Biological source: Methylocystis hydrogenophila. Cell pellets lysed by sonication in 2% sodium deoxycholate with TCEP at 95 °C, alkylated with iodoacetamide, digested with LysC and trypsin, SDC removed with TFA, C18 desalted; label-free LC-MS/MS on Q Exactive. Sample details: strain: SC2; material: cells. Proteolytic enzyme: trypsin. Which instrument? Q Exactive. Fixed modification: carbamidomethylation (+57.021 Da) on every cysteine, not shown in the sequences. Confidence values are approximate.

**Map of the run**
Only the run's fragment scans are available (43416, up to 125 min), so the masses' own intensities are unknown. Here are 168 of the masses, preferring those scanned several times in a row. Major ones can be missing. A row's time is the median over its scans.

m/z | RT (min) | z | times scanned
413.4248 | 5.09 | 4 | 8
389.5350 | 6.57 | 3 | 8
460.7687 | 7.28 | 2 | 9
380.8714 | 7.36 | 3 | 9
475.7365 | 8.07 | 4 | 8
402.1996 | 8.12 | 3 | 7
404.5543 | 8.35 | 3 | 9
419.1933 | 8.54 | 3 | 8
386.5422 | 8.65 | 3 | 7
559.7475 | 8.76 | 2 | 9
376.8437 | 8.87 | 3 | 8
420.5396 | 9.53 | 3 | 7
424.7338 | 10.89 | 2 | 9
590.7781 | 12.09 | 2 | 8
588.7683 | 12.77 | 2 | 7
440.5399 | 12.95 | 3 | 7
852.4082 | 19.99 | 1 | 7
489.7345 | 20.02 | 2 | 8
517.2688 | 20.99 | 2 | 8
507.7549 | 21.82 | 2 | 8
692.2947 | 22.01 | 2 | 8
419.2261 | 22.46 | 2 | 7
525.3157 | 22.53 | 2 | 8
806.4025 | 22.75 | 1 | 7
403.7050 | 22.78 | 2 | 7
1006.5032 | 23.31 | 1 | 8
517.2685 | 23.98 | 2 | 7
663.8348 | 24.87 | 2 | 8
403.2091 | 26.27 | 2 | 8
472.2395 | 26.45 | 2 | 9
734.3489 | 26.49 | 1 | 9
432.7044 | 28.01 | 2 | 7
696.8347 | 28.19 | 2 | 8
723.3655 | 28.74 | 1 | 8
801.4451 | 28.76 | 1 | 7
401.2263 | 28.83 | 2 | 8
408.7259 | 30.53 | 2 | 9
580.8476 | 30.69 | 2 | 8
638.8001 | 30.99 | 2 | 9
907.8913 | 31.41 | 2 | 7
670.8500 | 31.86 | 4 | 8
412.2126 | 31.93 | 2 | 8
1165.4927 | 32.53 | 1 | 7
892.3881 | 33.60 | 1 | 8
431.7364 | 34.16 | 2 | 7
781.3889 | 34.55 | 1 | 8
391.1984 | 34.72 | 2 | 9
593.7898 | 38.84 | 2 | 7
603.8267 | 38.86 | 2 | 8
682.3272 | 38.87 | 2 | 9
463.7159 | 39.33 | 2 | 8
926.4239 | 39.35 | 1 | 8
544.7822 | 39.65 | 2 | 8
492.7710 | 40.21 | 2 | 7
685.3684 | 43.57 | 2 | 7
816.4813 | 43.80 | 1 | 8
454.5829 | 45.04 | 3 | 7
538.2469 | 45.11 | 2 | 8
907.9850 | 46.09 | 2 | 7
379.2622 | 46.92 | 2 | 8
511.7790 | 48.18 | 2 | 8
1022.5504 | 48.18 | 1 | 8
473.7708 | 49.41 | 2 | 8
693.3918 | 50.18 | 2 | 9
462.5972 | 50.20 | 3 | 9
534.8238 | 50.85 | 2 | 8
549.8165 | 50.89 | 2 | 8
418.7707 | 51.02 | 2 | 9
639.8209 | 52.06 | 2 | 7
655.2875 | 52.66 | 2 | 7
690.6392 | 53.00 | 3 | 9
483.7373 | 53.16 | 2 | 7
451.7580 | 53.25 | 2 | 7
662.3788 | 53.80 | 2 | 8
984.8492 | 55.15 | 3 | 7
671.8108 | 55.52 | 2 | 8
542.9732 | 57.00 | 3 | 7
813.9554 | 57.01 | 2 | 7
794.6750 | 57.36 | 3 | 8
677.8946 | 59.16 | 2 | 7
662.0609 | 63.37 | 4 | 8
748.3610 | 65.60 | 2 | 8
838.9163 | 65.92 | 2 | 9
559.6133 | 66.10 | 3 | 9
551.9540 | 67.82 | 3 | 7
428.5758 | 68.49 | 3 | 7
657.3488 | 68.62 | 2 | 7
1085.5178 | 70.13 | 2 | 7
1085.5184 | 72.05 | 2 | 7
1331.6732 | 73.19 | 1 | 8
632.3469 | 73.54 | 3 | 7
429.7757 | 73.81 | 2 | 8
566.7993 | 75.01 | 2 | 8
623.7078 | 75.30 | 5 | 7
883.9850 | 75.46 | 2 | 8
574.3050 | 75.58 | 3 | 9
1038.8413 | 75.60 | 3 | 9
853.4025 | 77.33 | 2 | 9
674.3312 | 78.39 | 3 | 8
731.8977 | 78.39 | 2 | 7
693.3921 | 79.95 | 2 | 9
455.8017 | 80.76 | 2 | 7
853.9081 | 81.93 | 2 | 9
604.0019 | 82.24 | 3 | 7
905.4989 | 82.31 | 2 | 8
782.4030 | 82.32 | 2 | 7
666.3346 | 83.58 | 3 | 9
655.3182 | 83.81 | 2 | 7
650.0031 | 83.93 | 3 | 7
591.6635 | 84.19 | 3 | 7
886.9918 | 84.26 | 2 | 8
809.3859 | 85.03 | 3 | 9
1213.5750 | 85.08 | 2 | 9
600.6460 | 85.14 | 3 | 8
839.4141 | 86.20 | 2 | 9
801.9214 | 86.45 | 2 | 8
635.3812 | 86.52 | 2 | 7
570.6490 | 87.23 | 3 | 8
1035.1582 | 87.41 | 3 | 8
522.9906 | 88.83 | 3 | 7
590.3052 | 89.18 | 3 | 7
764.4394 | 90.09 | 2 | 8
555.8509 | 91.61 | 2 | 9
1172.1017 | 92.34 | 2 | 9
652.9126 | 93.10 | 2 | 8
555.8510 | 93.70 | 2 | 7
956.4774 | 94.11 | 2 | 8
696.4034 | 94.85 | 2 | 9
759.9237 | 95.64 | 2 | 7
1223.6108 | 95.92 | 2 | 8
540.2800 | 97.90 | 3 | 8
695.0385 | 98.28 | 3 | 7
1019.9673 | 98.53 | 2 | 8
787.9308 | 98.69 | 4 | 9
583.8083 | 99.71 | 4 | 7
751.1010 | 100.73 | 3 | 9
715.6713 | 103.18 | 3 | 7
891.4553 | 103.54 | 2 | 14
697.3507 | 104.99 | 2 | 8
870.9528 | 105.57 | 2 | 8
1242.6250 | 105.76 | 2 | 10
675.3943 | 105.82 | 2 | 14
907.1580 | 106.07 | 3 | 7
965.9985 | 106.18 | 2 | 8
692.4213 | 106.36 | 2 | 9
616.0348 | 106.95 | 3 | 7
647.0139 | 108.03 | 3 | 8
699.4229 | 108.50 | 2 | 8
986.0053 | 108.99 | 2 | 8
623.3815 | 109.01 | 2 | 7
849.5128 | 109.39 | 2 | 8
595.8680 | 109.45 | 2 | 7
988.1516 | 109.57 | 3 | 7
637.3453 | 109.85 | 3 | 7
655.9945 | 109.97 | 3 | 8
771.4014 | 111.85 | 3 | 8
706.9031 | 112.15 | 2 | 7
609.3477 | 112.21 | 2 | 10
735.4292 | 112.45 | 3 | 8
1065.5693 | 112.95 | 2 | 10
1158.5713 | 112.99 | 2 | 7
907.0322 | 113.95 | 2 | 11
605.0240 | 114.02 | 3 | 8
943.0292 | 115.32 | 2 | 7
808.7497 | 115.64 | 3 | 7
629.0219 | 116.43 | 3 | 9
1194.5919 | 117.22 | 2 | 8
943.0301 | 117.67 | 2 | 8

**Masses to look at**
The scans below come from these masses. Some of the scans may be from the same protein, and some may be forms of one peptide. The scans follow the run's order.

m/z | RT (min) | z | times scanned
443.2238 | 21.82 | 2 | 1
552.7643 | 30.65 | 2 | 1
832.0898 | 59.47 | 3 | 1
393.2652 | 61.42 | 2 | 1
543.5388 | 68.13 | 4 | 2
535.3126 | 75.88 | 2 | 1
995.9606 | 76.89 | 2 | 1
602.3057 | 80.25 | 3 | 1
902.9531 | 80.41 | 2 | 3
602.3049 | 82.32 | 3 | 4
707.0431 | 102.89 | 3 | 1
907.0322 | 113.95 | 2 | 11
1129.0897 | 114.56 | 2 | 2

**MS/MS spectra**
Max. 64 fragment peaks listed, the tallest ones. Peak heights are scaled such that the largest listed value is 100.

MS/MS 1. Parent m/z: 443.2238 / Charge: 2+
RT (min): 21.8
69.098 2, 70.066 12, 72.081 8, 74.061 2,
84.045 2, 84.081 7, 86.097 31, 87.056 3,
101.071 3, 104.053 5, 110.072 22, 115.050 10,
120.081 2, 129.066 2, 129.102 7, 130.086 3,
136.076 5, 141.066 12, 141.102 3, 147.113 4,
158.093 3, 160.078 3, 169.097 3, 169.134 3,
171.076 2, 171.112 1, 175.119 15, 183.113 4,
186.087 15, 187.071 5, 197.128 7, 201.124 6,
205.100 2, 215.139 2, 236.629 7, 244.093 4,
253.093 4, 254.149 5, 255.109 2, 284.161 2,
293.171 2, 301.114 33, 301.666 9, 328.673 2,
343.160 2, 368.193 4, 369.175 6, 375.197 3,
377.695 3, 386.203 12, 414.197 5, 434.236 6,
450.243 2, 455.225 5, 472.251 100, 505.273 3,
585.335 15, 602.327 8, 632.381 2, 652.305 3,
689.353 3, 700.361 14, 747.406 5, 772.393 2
Fragment assignments: {"175.119": "y1", "375.197": "y3", "472.251": "y4", "236.629": "y4(2+)", "585.335": "y5", "293.171": "y5(2+)", "700.361": "y6", "386.203": "y7(2+)", "115.050": "b2", "186.087": "b3", "301.114": "b4", "414.197": "b5", "455.225": "y4-NH3", "87.056": "a2", "158.093": "a3", "101.071": "internal GA-CO", "129.066": "internal GA", "141.102": "internal PA-CO", "169.097": "internal PA", "187.071": "internal AD", "244.093": "internal GAD", "70.066": "Imm-P", "84.045": "Imm-E-H2O", "86.097": "Imm-L/I"}
Putative peptide: GGADIPAER
Confidence: confident, 99%
From: Fumarylacetoacetate hydrolase family protein (F7D13_10195, A0ABX6EII2, Methylocystis rosea)

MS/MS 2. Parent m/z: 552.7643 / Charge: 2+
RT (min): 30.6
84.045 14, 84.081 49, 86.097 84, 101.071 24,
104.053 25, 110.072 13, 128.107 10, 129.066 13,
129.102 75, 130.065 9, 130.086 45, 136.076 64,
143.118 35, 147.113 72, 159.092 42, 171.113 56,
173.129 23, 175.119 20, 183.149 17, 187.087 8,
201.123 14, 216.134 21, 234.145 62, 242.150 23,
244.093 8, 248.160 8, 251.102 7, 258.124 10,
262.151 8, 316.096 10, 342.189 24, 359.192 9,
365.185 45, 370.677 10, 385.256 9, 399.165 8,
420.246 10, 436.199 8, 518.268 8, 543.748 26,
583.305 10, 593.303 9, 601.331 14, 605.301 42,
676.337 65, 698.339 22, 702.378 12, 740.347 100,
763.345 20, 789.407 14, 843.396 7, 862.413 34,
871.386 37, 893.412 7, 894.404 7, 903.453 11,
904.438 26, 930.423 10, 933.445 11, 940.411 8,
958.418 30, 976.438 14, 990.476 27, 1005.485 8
Fragment assignments: {"147.113": "y1", "234.145": "y2", "365.185": "y3", "763.345": "y6", "129.066": "b2", "342.189": "b4", "740.347": "b7", "370.677": "b7(2+)", "871.386": "b8", "436.199": "b8(2+)", "958.418": "b9", "129.102": "y1-H2O", "130.086": "y1-NH3", "216.134": "y2-H2O", "940.411": "b9-H2O", "101.071": "a2", "843.396": "a8", "930.423": "a9", "399.165": "internal PWD", "84.081": "Imm-K-NH3", "104.053": "Imm-M", "159.092": "Imm-W"}
Putative peptide: GAGRPWDMSK
Confidence: confident, 99%
From: Fumarylacetoacetate hydrolase family protein (F7D13_10195, A0ABX6EII2, Methylocystis rosea)

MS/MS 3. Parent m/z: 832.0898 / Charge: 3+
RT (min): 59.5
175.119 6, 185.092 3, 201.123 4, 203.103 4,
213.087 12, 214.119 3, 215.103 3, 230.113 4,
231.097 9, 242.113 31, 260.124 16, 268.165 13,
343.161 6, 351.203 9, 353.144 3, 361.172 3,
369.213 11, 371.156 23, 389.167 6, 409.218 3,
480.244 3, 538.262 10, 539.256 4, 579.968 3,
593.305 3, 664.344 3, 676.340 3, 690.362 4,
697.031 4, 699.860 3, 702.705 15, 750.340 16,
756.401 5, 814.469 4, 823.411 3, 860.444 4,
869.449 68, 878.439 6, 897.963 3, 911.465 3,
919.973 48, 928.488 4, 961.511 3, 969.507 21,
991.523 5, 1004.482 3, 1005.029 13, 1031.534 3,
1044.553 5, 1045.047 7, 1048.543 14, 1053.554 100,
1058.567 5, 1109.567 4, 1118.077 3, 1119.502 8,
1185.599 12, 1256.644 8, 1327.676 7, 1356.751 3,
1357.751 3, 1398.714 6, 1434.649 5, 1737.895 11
Fragment assignments: {"175.119": "y1", "409.218": "y3", "538.262": "y4", "750.340": "y6", "878.439": "y7", "991.523": "y8", "1048.543": "y9", "1185.599": "y10", "593.305": "y10(2+)", "1256.644": "y11", "1327.676": "y12", "664.344": "y12(2+)", "1398.714": "y13", "699.860": "y13(2+)", "756.401": "y14(2+)", "1737.895": "y16", "869.449": "y16(2+)", "919.973": "y17(2+)", "969.507": "y18(2+)", "1005.029": "y19(2+)", "1053.554": "y20(2+)", "1118.077": "y21(2+)", "260.124": "b3", "389.167": "b4", "860.444": "y16-H2O(2+)", "911.465": "y17-NH3(2+)", "1044.553": "y20-H2O(2+)", "1045.047": "y20-NH3(2+)", "1109.567": "y21-NH3(2+)", "242.113": "b3-H2O", "371.156": "b4-H2O", "361.172": "a4", "185.092": "internal PD-CO", "201.123": "internal VT", "203.103": "internal TE-CO", "213.087": "internal PD", "214.119": "internal AAA", "231.097": "internal TE", "268.165": "internal PAV", "369.213": "internal PAVT"}
Putative peptide: SATEPAVTPELAAAHGLKPDEYAR
Confidence: confident, 99%
From: Phosphoribosylformylglycinamidine synthase subunit PurL (purL, A0ABX6EHS2, Methylocystis rosea)

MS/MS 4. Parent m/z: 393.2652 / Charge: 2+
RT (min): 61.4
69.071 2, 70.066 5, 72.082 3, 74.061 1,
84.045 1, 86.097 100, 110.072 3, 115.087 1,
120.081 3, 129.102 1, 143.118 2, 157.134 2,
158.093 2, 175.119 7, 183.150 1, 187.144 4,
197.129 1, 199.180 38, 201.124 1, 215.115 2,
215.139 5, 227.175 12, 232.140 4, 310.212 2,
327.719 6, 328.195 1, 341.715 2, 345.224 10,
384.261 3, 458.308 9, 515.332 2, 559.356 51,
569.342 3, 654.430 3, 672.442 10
Fragment assignments: {"175.119": "y1", "232.140": "y2", "345.224": "y3", "458.308": "y4", "559.356": "y5", "672.442": "y6", "227.175": "b2", "158.093": "y1-NH3", "215.115": "y2-NH3", "328.195": "y3-NH3", "654.430": "y6-H2O", "327.719": "y6-H2O(2+)", "310.212": "b3-H2O", "199.180": "a2", "384.261": "parent-H2O(2+)", "187.144": "internal LT-CO", "197.129": "internal LT-H2O", "215.139": "internal LT", "74.061": "Imm-T", "86.097": "Imm-L/I"}
Putative peptide: ILTLIGR
Confidence: confident, 99%
From: Phosphoribosylformylglycinamidine synthase subunit PurL (purL, A0ABX6EHS2, Methylocystis rosea)

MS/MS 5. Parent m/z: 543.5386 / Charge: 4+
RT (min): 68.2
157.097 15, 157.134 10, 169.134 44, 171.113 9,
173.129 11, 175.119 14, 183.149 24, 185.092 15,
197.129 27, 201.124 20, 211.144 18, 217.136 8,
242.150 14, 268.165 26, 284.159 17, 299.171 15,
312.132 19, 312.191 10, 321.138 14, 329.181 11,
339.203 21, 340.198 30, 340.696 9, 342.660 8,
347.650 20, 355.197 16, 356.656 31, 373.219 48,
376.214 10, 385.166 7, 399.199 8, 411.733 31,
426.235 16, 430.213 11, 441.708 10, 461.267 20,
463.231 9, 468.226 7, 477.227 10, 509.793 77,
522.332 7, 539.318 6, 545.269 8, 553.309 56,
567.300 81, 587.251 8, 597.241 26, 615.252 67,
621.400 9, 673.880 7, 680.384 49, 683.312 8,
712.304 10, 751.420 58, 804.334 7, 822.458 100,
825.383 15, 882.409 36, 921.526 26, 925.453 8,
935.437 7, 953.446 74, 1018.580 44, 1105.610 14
Fragment assignments: {"175.119": "y1", "373.219": "y3", "567.300": "y5", "680.384": "y6", "340.696": "y6(2+)", "751.420": "y7", "376.214": "y7(2+)", "822.458": "y8", "411.733": "y8(2+)", "921.526": "y9", "461.267": "y9(2+)", "1018.580": "y10", "509.793": "y10(2+)", "340.198": "y10(3+)", "1105.610": "y11", "553.309": "y11(2+)", "673.880": "y14(2+)", "615.252": "b6", "712.304": "b7", "356.656": "b7(2+)", "825.383": "b8", "882.409": "b9", "441.708": "b9(2+)", "953.446": "b10", "477.227": "b10(2+)", "597.241": "b6-H2O", "347.650": "b7-H2O(2+)", "935.437": "b10-H2O", "468.226": "b10-H2O(2+)", "925.453": "a10", "157.097": "internal SP-CO", "169.134": "internal PV-CO", "171.113": "internal IG", "173.129": "internal IS-CO", "183.149": "internal PI-CO", "185.092": "internal SP", "197.129": "internal PV", "201.124": "internal IS", "211.144": "internal PI", "242.150": "internal IGA", "268.165": "internal PIG", "284.159": "internal SPV", "329.181": "internal GAIS", "339.203": "internal APIG", "355.197": "internal SPVA", "539.318": "internal PIGAIS"}
Putative peptide: GFDHSAPIGAISPVAAIGHPTR
Confidence: confident, 99%
From: Fumarylacetoacetate hydrolase family protein (F7D13_10195, A0ABX6EII2, Methylocystis rosea)

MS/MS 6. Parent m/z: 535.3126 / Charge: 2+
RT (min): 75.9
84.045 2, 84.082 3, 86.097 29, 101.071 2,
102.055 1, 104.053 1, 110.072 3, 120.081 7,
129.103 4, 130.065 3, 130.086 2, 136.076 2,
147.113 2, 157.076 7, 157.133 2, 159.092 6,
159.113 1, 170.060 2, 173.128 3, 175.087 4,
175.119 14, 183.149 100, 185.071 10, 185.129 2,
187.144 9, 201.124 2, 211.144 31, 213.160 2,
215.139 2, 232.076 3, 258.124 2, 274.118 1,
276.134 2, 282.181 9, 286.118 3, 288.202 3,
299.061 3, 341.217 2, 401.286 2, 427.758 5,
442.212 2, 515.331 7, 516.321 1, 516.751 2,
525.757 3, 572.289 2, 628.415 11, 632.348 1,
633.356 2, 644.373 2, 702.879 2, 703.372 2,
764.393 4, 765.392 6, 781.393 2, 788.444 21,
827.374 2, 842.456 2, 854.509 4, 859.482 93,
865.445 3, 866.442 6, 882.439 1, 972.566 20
Fragment assignments: {"175.119": "y1", "288.202": "y2", "401.286": "y3", "515.331": "y4", "628.415": "y5", "788.444": "y6", "859.482": "y7", "972.566": "y8", "211.144": "b2", "282.181": "b3", "442.212": "b4", "842.456": "y7-NH3", "765.392": "b7-NH3", "183.149": "a2", "157.133": "internal IA-CO", "185.129": "internal IA", "232.076": "internal AC", "341.217": "internal LNL", "86.097": "Imm-L/I"}
Putative peptide: PIACLNLLR
Confidence: confident, 99%
From: Phosphoribosylformylglycinamidine synthase subunit PurL (purL, A0ABX6EHS2, Methylocystis rosea)

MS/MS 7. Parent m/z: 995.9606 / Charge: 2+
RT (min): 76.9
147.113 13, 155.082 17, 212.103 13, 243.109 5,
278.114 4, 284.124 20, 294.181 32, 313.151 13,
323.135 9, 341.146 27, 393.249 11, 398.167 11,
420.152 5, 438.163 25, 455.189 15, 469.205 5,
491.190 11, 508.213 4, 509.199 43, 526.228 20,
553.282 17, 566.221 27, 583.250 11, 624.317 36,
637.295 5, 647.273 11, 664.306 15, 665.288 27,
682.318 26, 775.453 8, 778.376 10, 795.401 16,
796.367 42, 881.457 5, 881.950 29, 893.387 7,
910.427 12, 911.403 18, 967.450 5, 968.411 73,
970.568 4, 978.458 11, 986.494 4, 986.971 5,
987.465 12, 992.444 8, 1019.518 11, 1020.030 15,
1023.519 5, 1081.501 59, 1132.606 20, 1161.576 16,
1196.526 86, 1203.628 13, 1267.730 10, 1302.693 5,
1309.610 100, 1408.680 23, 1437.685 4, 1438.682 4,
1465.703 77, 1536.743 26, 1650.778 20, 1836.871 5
Fragment assignments: {"147.113": "y1", "294.181": "y2", "393.249": "y3", "553.282": "y4", "624.317": "y5", "796.367": "y7", "911.403": "y8", "968.411": "y9", "1081.501": "y10", "1196.526": "y11", "1309.610": "y12", "1408.680": "y13", "1465.703": "y14", "1536.743": "y15", "1650.778": "y16", "967.450": "y19(2+)", "155.082": "b2", "212.103": "b3", "341.146": "b4", "455.189": "b5", "526.228": "b6", "583.250": "b7", "682.318": "b8", "795.401": "b9", "910.427": "b10", "1023.519": "b11", "323.135": "b4-H2O", "438.163": "b5-NH3", "508.213": "b6-H2O", "509.199": "b6-NH3", "566.221": "b7-NH3", "664.306": "b8-H2O", "665.288": "b8-NH3", "778.376": "b9-NH3", "313.151": "a4", "986.971": "parent-H2O(2+)", "243.109": "internal NAG", "284.124": "internal PGE", "398.167": "internal PGEN", "469.205": "internal PGENA"}
Putative peptide: GPGENAGVIDIGDGDACVFK
Confidence: confident, 99%
From: Phosphoribosylformylglycinamidine synthase subunit PurL (purL, A0ABX6EHS2, Methylocystis rosea)

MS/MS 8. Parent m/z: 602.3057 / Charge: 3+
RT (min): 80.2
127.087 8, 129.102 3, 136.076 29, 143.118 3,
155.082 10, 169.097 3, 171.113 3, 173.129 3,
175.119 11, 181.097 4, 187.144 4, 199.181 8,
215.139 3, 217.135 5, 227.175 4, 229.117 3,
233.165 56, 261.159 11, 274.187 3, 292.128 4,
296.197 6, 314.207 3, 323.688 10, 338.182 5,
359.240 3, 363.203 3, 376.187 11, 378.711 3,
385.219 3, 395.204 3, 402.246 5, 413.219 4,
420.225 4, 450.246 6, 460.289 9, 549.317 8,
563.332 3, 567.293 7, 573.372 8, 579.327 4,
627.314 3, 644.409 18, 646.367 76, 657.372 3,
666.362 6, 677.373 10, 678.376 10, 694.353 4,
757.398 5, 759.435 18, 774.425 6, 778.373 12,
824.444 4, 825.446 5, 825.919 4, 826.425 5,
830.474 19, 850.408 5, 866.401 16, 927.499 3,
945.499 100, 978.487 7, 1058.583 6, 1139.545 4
Fragment assignments: {"175.119": "y1", "274.187": "y2", "402.246": "y3", "549.317": "y4", "646.367": "y5", "323.688": "y5(2+)", "774.425": "y6", "1139.545": "y9", "825.919": "y14(2+)", "155.082": "b2", "420.225": "b5", "567.293": "b6", "666.362": "b7", "385.219": "y3-NH3", "757.398": "y6-NH3", "850.408": "b9-H2O", "127.087": "a2", "363.203": "internal PPPA", "413.219": "internal PPAF", "627.314": "internal PPAFVD", "136.076": "Imm-Y", "826.425": "y14(2+) M+1"}
Putative peptide: GPPPAFVDSYQPFQVR
Confidence: confident, 99%
From: Outer membrane beta-barrel protein (F7D13_09410, A0ABX6EHJ4, Methylocystis rosea)

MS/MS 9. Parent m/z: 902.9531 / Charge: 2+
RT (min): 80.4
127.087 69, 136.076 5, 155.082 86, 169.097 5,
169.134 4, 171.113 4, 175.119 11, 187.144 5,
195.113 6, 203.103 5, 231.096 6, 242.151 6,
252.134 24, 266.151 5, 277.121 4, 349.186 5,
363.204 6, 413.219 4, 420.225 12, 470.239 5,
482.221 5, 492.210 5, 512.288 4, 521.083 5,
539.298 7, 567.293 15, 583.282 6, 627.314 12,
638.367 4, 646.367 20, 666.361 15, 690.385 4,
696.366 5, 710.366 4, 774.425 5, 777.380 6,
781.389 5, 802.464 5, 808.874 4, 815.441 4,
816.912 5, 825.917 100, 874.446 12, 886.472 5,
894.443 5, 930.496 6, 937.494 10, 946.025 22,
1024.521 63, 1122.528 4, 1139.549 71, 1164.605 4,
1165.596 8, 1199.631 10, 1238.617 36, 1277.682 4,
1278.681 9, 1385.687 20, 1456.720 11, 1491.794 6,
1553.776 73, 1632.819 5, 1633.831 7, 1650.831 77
Same neutral mass as scan 8, at another charge and at about the same time. The peaks in common include that scan's b5, b6, b7, y1, y5, y6, y9 and y14(2+).
Fragment assignments: {"175.119": "y1", "646.367": "y5", "774.425": "y6", "937.494": "y7", "1024.521": "y8", "1139.549": "y9", "1238.617": "y10", "1385.687": "y11", "1456.720": "y12", "1553.776": "y13", "1650.831": "y14", "825.917": "y14(2+)", "874.446": "y15(2+)", "155.082": "b2", "252.134": "b3", "349.186": "b4", "420.225": "b5", "567.293": "b6", "666.361": "b7", "781.389": "b8", "1122.528": "y9-NH3", "1632.819": "y14-H2O", "816.912": "y14-H2O(2+)", "127.087": "a2", "539.298": "a6", "638.367": "a7", "894.443": "parent-NH3(2+)", "169.097": "internal PA", "195.113": "internal PP", "266.151": "internal PPA", "363.204": "internal PPPA", "413.219": "internal PPAF", "512.288": "internal PPAFV", "627.314": "internal PPAFVD", "136.076": "Imm-Y", "1633.831": "y14-H2O M+1"}
Putative peptide: GPPPAFVDSYQPFQVR
Confidence: confident, 99%
From: Outer membrane beta-barrel protein (F7D13_09410, A0ABX6EHJ4, Methylocystis rosea)

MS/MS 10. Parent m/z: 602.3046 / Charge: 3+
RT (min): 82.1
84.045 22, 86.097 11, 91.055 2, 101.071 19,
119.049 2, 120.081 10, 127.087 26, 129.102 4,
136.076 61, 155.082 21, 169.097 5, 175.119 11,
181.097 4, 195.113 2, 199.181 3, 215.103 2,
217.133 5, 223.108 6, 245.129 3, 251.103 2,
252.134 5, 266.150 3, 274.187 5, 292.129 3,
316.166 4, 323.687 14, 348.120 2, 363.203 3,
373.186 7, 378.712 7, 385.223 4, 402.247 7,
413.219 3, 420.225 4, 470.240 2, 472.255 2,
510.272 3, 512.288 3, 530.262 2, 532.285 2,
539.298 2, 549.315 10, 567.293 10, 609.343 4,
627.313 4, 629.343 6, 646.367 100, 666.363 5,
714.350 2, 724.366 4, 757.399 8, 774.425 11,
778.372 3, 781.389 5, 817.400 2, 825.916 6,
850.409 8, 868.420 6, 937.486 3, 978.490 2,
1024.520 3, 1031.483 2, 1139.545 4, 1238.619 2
The same neutral mass as scan 9, at another charge, but 2 min later. Recurring here: that scan's y1, y5, y6, y7, y8, y9, y10 and y14(2+).
Fragment assignments: {"175.119": "y1", "274.187": "y2", "402.247": "y3", "549.315": "y4", "646.367": "y5", "323.687": "y5(2+)", "774.425": "y6", "937.486": "y7", "1024.520": "y8", "1139.545": "y9", "1238.619": "y10", "825.916": "y14(2+)", "155.082": "b2", "252.134": "b3", "420.225": "b5", "567.293": "b6", "666.363": "b7", "781.389": "b8", "868.420": "b9", "1031.483": "b10", "385.223": "y3-NH3", "532.285": "y4-NH3", "629.343": "y5-NH3", "757.399": "y6-NH3", "817.400": "y14-NH3(2+)", "850.409": "b9-H2O", "127.087": "a2", "539.298": "a6", "169.097": "internal PA", "195.113": "internal PP", "215.103": "internal VD", "217.133": "internal PF-CO", "223.108": "internal SY-CO", "245.129": "internal PF", "251.103": "internal SY", "266.150": "internal PPA", "292.129": "internal YQ", "316.166": "internal PAF", "363.203": "internal PPPA", "373.186": "internal QPF", "413.219": "internal PPAF", "472.255": "internal PFQV", "510.272": "internal PPPAF", "512.288": "internal PPAFV", "530.262": "internal PAFVD", "609.343": "internal PPPAFV", "627.313": "internal PPAFVD", "84.045": "Imm-Q-NH3", "101.071": "Imm-Q", "120.081": "Imm-F", "136.076": "Imm-Y"}
Putative peptide: GPPPAFVDSYQPFQVR
Confidence: confident, 99%
From: Outer membrane beta-barrel protein (F7D13_09410, A0ABX6EHJ4, Methylocystis rosea)

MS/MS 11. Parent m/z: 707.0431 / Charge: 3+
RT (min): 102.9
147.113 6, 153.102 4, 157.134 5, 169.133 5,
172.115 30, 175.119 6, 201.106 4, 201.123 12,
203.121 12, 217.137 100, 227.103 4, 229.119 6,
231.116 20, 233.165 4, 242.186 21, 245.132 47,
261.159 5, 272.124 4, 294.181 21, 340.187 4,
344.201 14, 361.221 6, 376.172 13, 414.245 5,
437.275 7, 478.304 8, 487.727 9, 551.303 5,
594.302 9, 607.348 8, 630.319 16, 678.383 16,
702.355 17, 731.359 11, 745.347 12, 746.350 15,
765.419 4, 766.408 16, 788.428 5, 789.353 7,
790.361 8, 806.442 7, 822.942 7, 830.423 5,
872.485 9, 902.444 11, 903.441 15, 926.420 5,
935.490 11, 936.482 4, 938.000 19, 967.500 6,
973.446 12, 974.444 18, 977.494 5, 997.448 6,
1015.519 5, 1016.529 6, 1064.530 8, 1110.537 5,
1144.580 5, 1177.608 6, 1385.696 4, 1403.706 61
Fragment assignments: {"147.113": "y1", "294.181": "y2", "478.304": "y4", "607.348": "y5", "678.383": "y6", "806.442": "y7", "935.490": "y8", "1064.530": "y9", "1177.608": "y10", "1403.706": "y12", "702.355": "y12(2+)", "766.408": "y13(2+)", "822.942": "y14(2+)", "872.485": "y15(2+)", "938.000": "y16(2+)", "245.132": "b2", "376.172": "b3", "788.428": "y7-H2O", "1385.696": "y12-H2O", "217.137": "a2", "203.121": "internal MV-CO", "227.103": "internal PE", "231.116": "internal MV", "233.165": "internal IF-CO", "242.186": "internal LK", "261.159": "internal IF", "272.124": "internal AEA", "340.187": "internal PEL", "344.201": "internal LMV"}
Putative peptide: MLMVLKPELEEQAEAIFK
Confidence: confident, 99%
From: Phosphoribosylformylglycinamidine synthase subunit PurL (purL, A0ABX6EHS2, Methylocystis rosea)

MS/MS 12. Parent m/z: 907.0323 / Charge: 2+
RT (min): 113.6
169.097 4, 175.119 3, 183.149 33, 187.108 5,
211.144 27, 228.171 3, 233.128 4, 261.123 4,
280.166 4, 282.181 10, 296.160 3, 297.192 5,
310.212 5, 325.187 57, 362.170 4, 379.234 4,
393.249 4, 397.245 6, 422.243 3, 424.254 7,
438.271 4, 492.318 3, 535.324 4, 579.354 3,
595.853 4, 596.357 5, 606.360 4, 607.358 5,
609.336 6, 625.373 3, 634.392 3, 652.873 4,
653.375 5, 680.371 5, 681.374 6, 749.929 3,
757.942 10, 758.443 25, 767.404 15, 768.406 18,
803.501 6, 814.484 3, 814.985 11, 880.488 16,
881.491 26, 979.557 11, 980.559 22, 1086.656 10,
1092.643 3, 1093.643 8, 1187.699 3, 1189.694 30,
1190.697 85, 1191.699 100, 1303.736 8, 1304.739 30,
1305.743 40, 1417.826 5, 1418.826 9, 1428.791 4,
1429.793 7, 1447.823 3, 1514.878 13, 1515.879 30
Fragment assignments: -
Putative peptide: unidentified

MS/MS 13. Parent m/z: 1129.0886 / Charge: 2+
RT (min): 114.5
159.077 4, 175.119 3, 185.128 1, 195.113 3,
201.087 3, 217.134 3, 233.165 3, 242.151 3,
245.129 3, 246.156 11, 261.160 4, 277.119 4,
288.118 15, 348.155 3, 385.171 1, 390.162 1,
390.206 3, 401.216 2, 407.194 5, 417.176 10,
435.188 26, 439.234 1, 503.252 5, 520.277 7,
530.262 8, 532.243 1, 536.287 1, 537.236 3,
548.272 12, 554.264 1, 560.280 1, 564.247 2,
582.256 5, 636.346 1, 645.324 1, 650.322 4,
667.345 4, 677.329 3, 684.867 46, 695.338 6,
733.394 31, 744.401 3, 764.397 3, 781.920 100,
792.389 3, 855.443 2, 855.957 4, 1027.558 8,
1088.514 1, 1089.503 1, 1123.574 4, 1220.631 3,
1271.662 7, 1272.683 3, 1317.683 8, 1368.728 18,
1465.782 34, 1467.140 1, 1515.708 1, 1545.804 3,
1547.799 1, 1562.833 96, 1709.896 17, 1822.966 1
Fragment assignments: {"175.119": "y1", "246.156": "y2", "560.280": "y5", "744.401": "y7", "1027.558": "y10", "1271.662": "y12", "636.346": "y12(2+)", "1368.728": "y13", "684.867": "y13(2+)", "1465.782": "y14", "733.394": "y14(2+)", "1562.833": "y15", "781.920": "y15(2+)", "1709.896": "y16", "1822.966": "y17", "159.077": "b2", "288.118": "b3", "435.188": "b4", "548.272": "b5", "695.338": "b6", "792.389": "b7", "1545.804": "y15-NH3", "417.176": "b4-H2O", "530.262": "b5-H2O", "677.329": "b6-H2O", "407.194": "a4", "520.277": "a5", "667.345": "a6", "764.397": "a7", "185.128": "internal AI", "195.113": "internal PP", "201.087": "internal AE", "217.134": "internal FP-CO", "233.165": "internal FI-CO", "245.129": "internal FP", "261.160": "internal FI", "277.119": "internal EF", "348.155": "internal AEF", "390.206": "internal EFI", "439.234": "internal FPPP", "536.287": "internal PPPPF"}
Putative peptide: SAEFIFPPPPFPSVAIAQDAR
Confidence: confident, 99%
From: Fumarylacetoacetate hydrolase family protein (F7D13_10195, A0ABX6EII2, Methylocystis rosea)

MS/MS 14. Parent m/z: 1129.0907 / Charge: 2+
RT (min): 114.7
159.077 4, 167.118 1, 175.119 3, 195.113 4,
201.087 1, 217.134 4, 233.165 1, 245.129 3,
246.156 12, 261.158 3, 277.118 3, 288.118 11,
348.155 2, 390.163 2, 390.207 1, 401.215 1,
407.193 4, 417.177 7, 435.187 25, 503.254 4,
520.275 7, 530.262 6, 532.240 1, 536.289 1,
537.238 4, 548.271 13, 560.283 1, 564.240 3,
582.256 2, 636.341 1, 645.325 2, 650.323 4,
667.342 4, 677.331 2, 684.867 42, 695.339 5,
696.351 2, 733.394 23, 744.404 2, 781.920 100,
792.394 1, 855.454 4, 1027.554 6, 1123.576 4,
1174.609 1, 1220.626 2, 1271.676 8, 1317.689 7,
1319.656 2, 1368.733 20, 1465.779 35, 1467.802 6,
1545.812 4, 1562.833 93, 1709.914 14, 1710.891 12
The same precursor as scan 13 and at about the same time. The peaks in common include that scan's y12(2+), y13, y13(2+), y14, y14(2+), y15, y15(2+) and y16.
Fragment assignments: {"175.119": "y1", "246.156": "y2", "560.283": "y5", "744.404": "y7", "1027.554": "y10", "1271.676": "y12", "636.341": "y12(2+)", "1368.733": "y13", "684.867": "y13(2+)", "1465.779": "y14", "733.394": "y14(2+)", "1562.833": "y15", "781.920": "y15(2+)", "1709.914": "y16", "855.454": "y16(2+)", "159.077": "b2", "288.118": "b3", "435.187": "b4", "548.271": "b5", "695.339": "b6", "792.394": "b7", "1545.812": "y15-NH3", "417.177": "b4-H2O", "530.262": "b5-H2O", "677.331": "b6-H2O", "407.193": "a4", "520.275": "a5", "667.342": "a6", "167.118": "internal PP-CO", "195.113": "internal PP", "201.087": "internal AE", "217.134": "internal FP-CO", "233.165": "internal FI-CO", "245.129": "internal FP", "261.158": "internal FI", "277.118": "internal EF", "348.155": "internal AEF", "536.289": "internal PPPPF"}
Putative peptide: SAEFIFPPPPFPSVAIAQDAR
Confidence: probable, 90%
From: Fumarylacetoacetate hydrolase family protein (F7D13_10195, A0ABX6EII2, Methylocystis rosea)

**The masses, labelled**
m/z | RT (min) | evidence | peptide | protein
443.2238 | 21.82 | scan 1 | GGADIPAER | Fumarylacetoacetate hydrolase family protein (A0ABX6EII2)
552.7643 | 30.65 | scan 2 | GAGRPWDMSK | Fumarylacetoacetate hydrolase family protein (A0ABX6EII2)
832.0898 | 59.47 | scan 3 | SATEPAVTPELAAAHGLKPDEYAR | purL
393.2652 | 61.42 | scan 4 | ILTLIGR | purL
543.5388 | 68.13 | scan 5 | GFDHSAPIGAISPVAAIGHPTR | Fumarylacetoacetate hydrolase family protein (A0ABX6EII2)
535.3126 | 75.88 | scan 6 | PIACLNLLR | purL
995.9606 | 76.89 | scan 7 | GPGENAGVIDIGDGDACVFK | purL
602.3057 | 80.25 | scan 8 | GPPPAFVDSYQPFQVR | Outer membrane beta-barrel protein (A0ABX6EHJ4)
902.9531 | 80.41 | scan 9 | GPPPAFVDSYQPFQVR | Outer membrane beta-barrel protein (A0ABX6EHJ4)
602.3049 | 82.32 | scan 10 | GPPPAFVDSYQPFQVR | Outer membrane beta-barrel protein (A0ABX6EHJ4)
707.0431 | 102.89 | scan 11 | MLMVLKPELEEQAEAIFK | purL
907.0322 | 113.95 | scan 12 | not assigned | -
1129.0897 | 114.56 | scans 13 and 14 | SAEFIFPPPPFPSVAIAQDAR | Fumarylacetoacetate hydrolase family protein (A0ABX6EII2)

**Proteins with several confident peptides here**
- Scans 1, 2, 5, 13 and 14: 4 peptides of Fumarylacetoacetate hydrolase family protein (F7D13_10195, A0ABX6EII2, Methylocystis rosea). These scans cover residues 2-22, 95-103 and 128-159 of its 235 residues.
- Scans 3, 4, 6, 7 and 11: 5 peptides of Phosphoribosylformylglycinamidine synthase subunit PurL (purL, A0ABX6EHS2, Methylocystis rosea). These scans cover residues 2-32, 72-91, 125-133 and 317-334 of its 748 residues.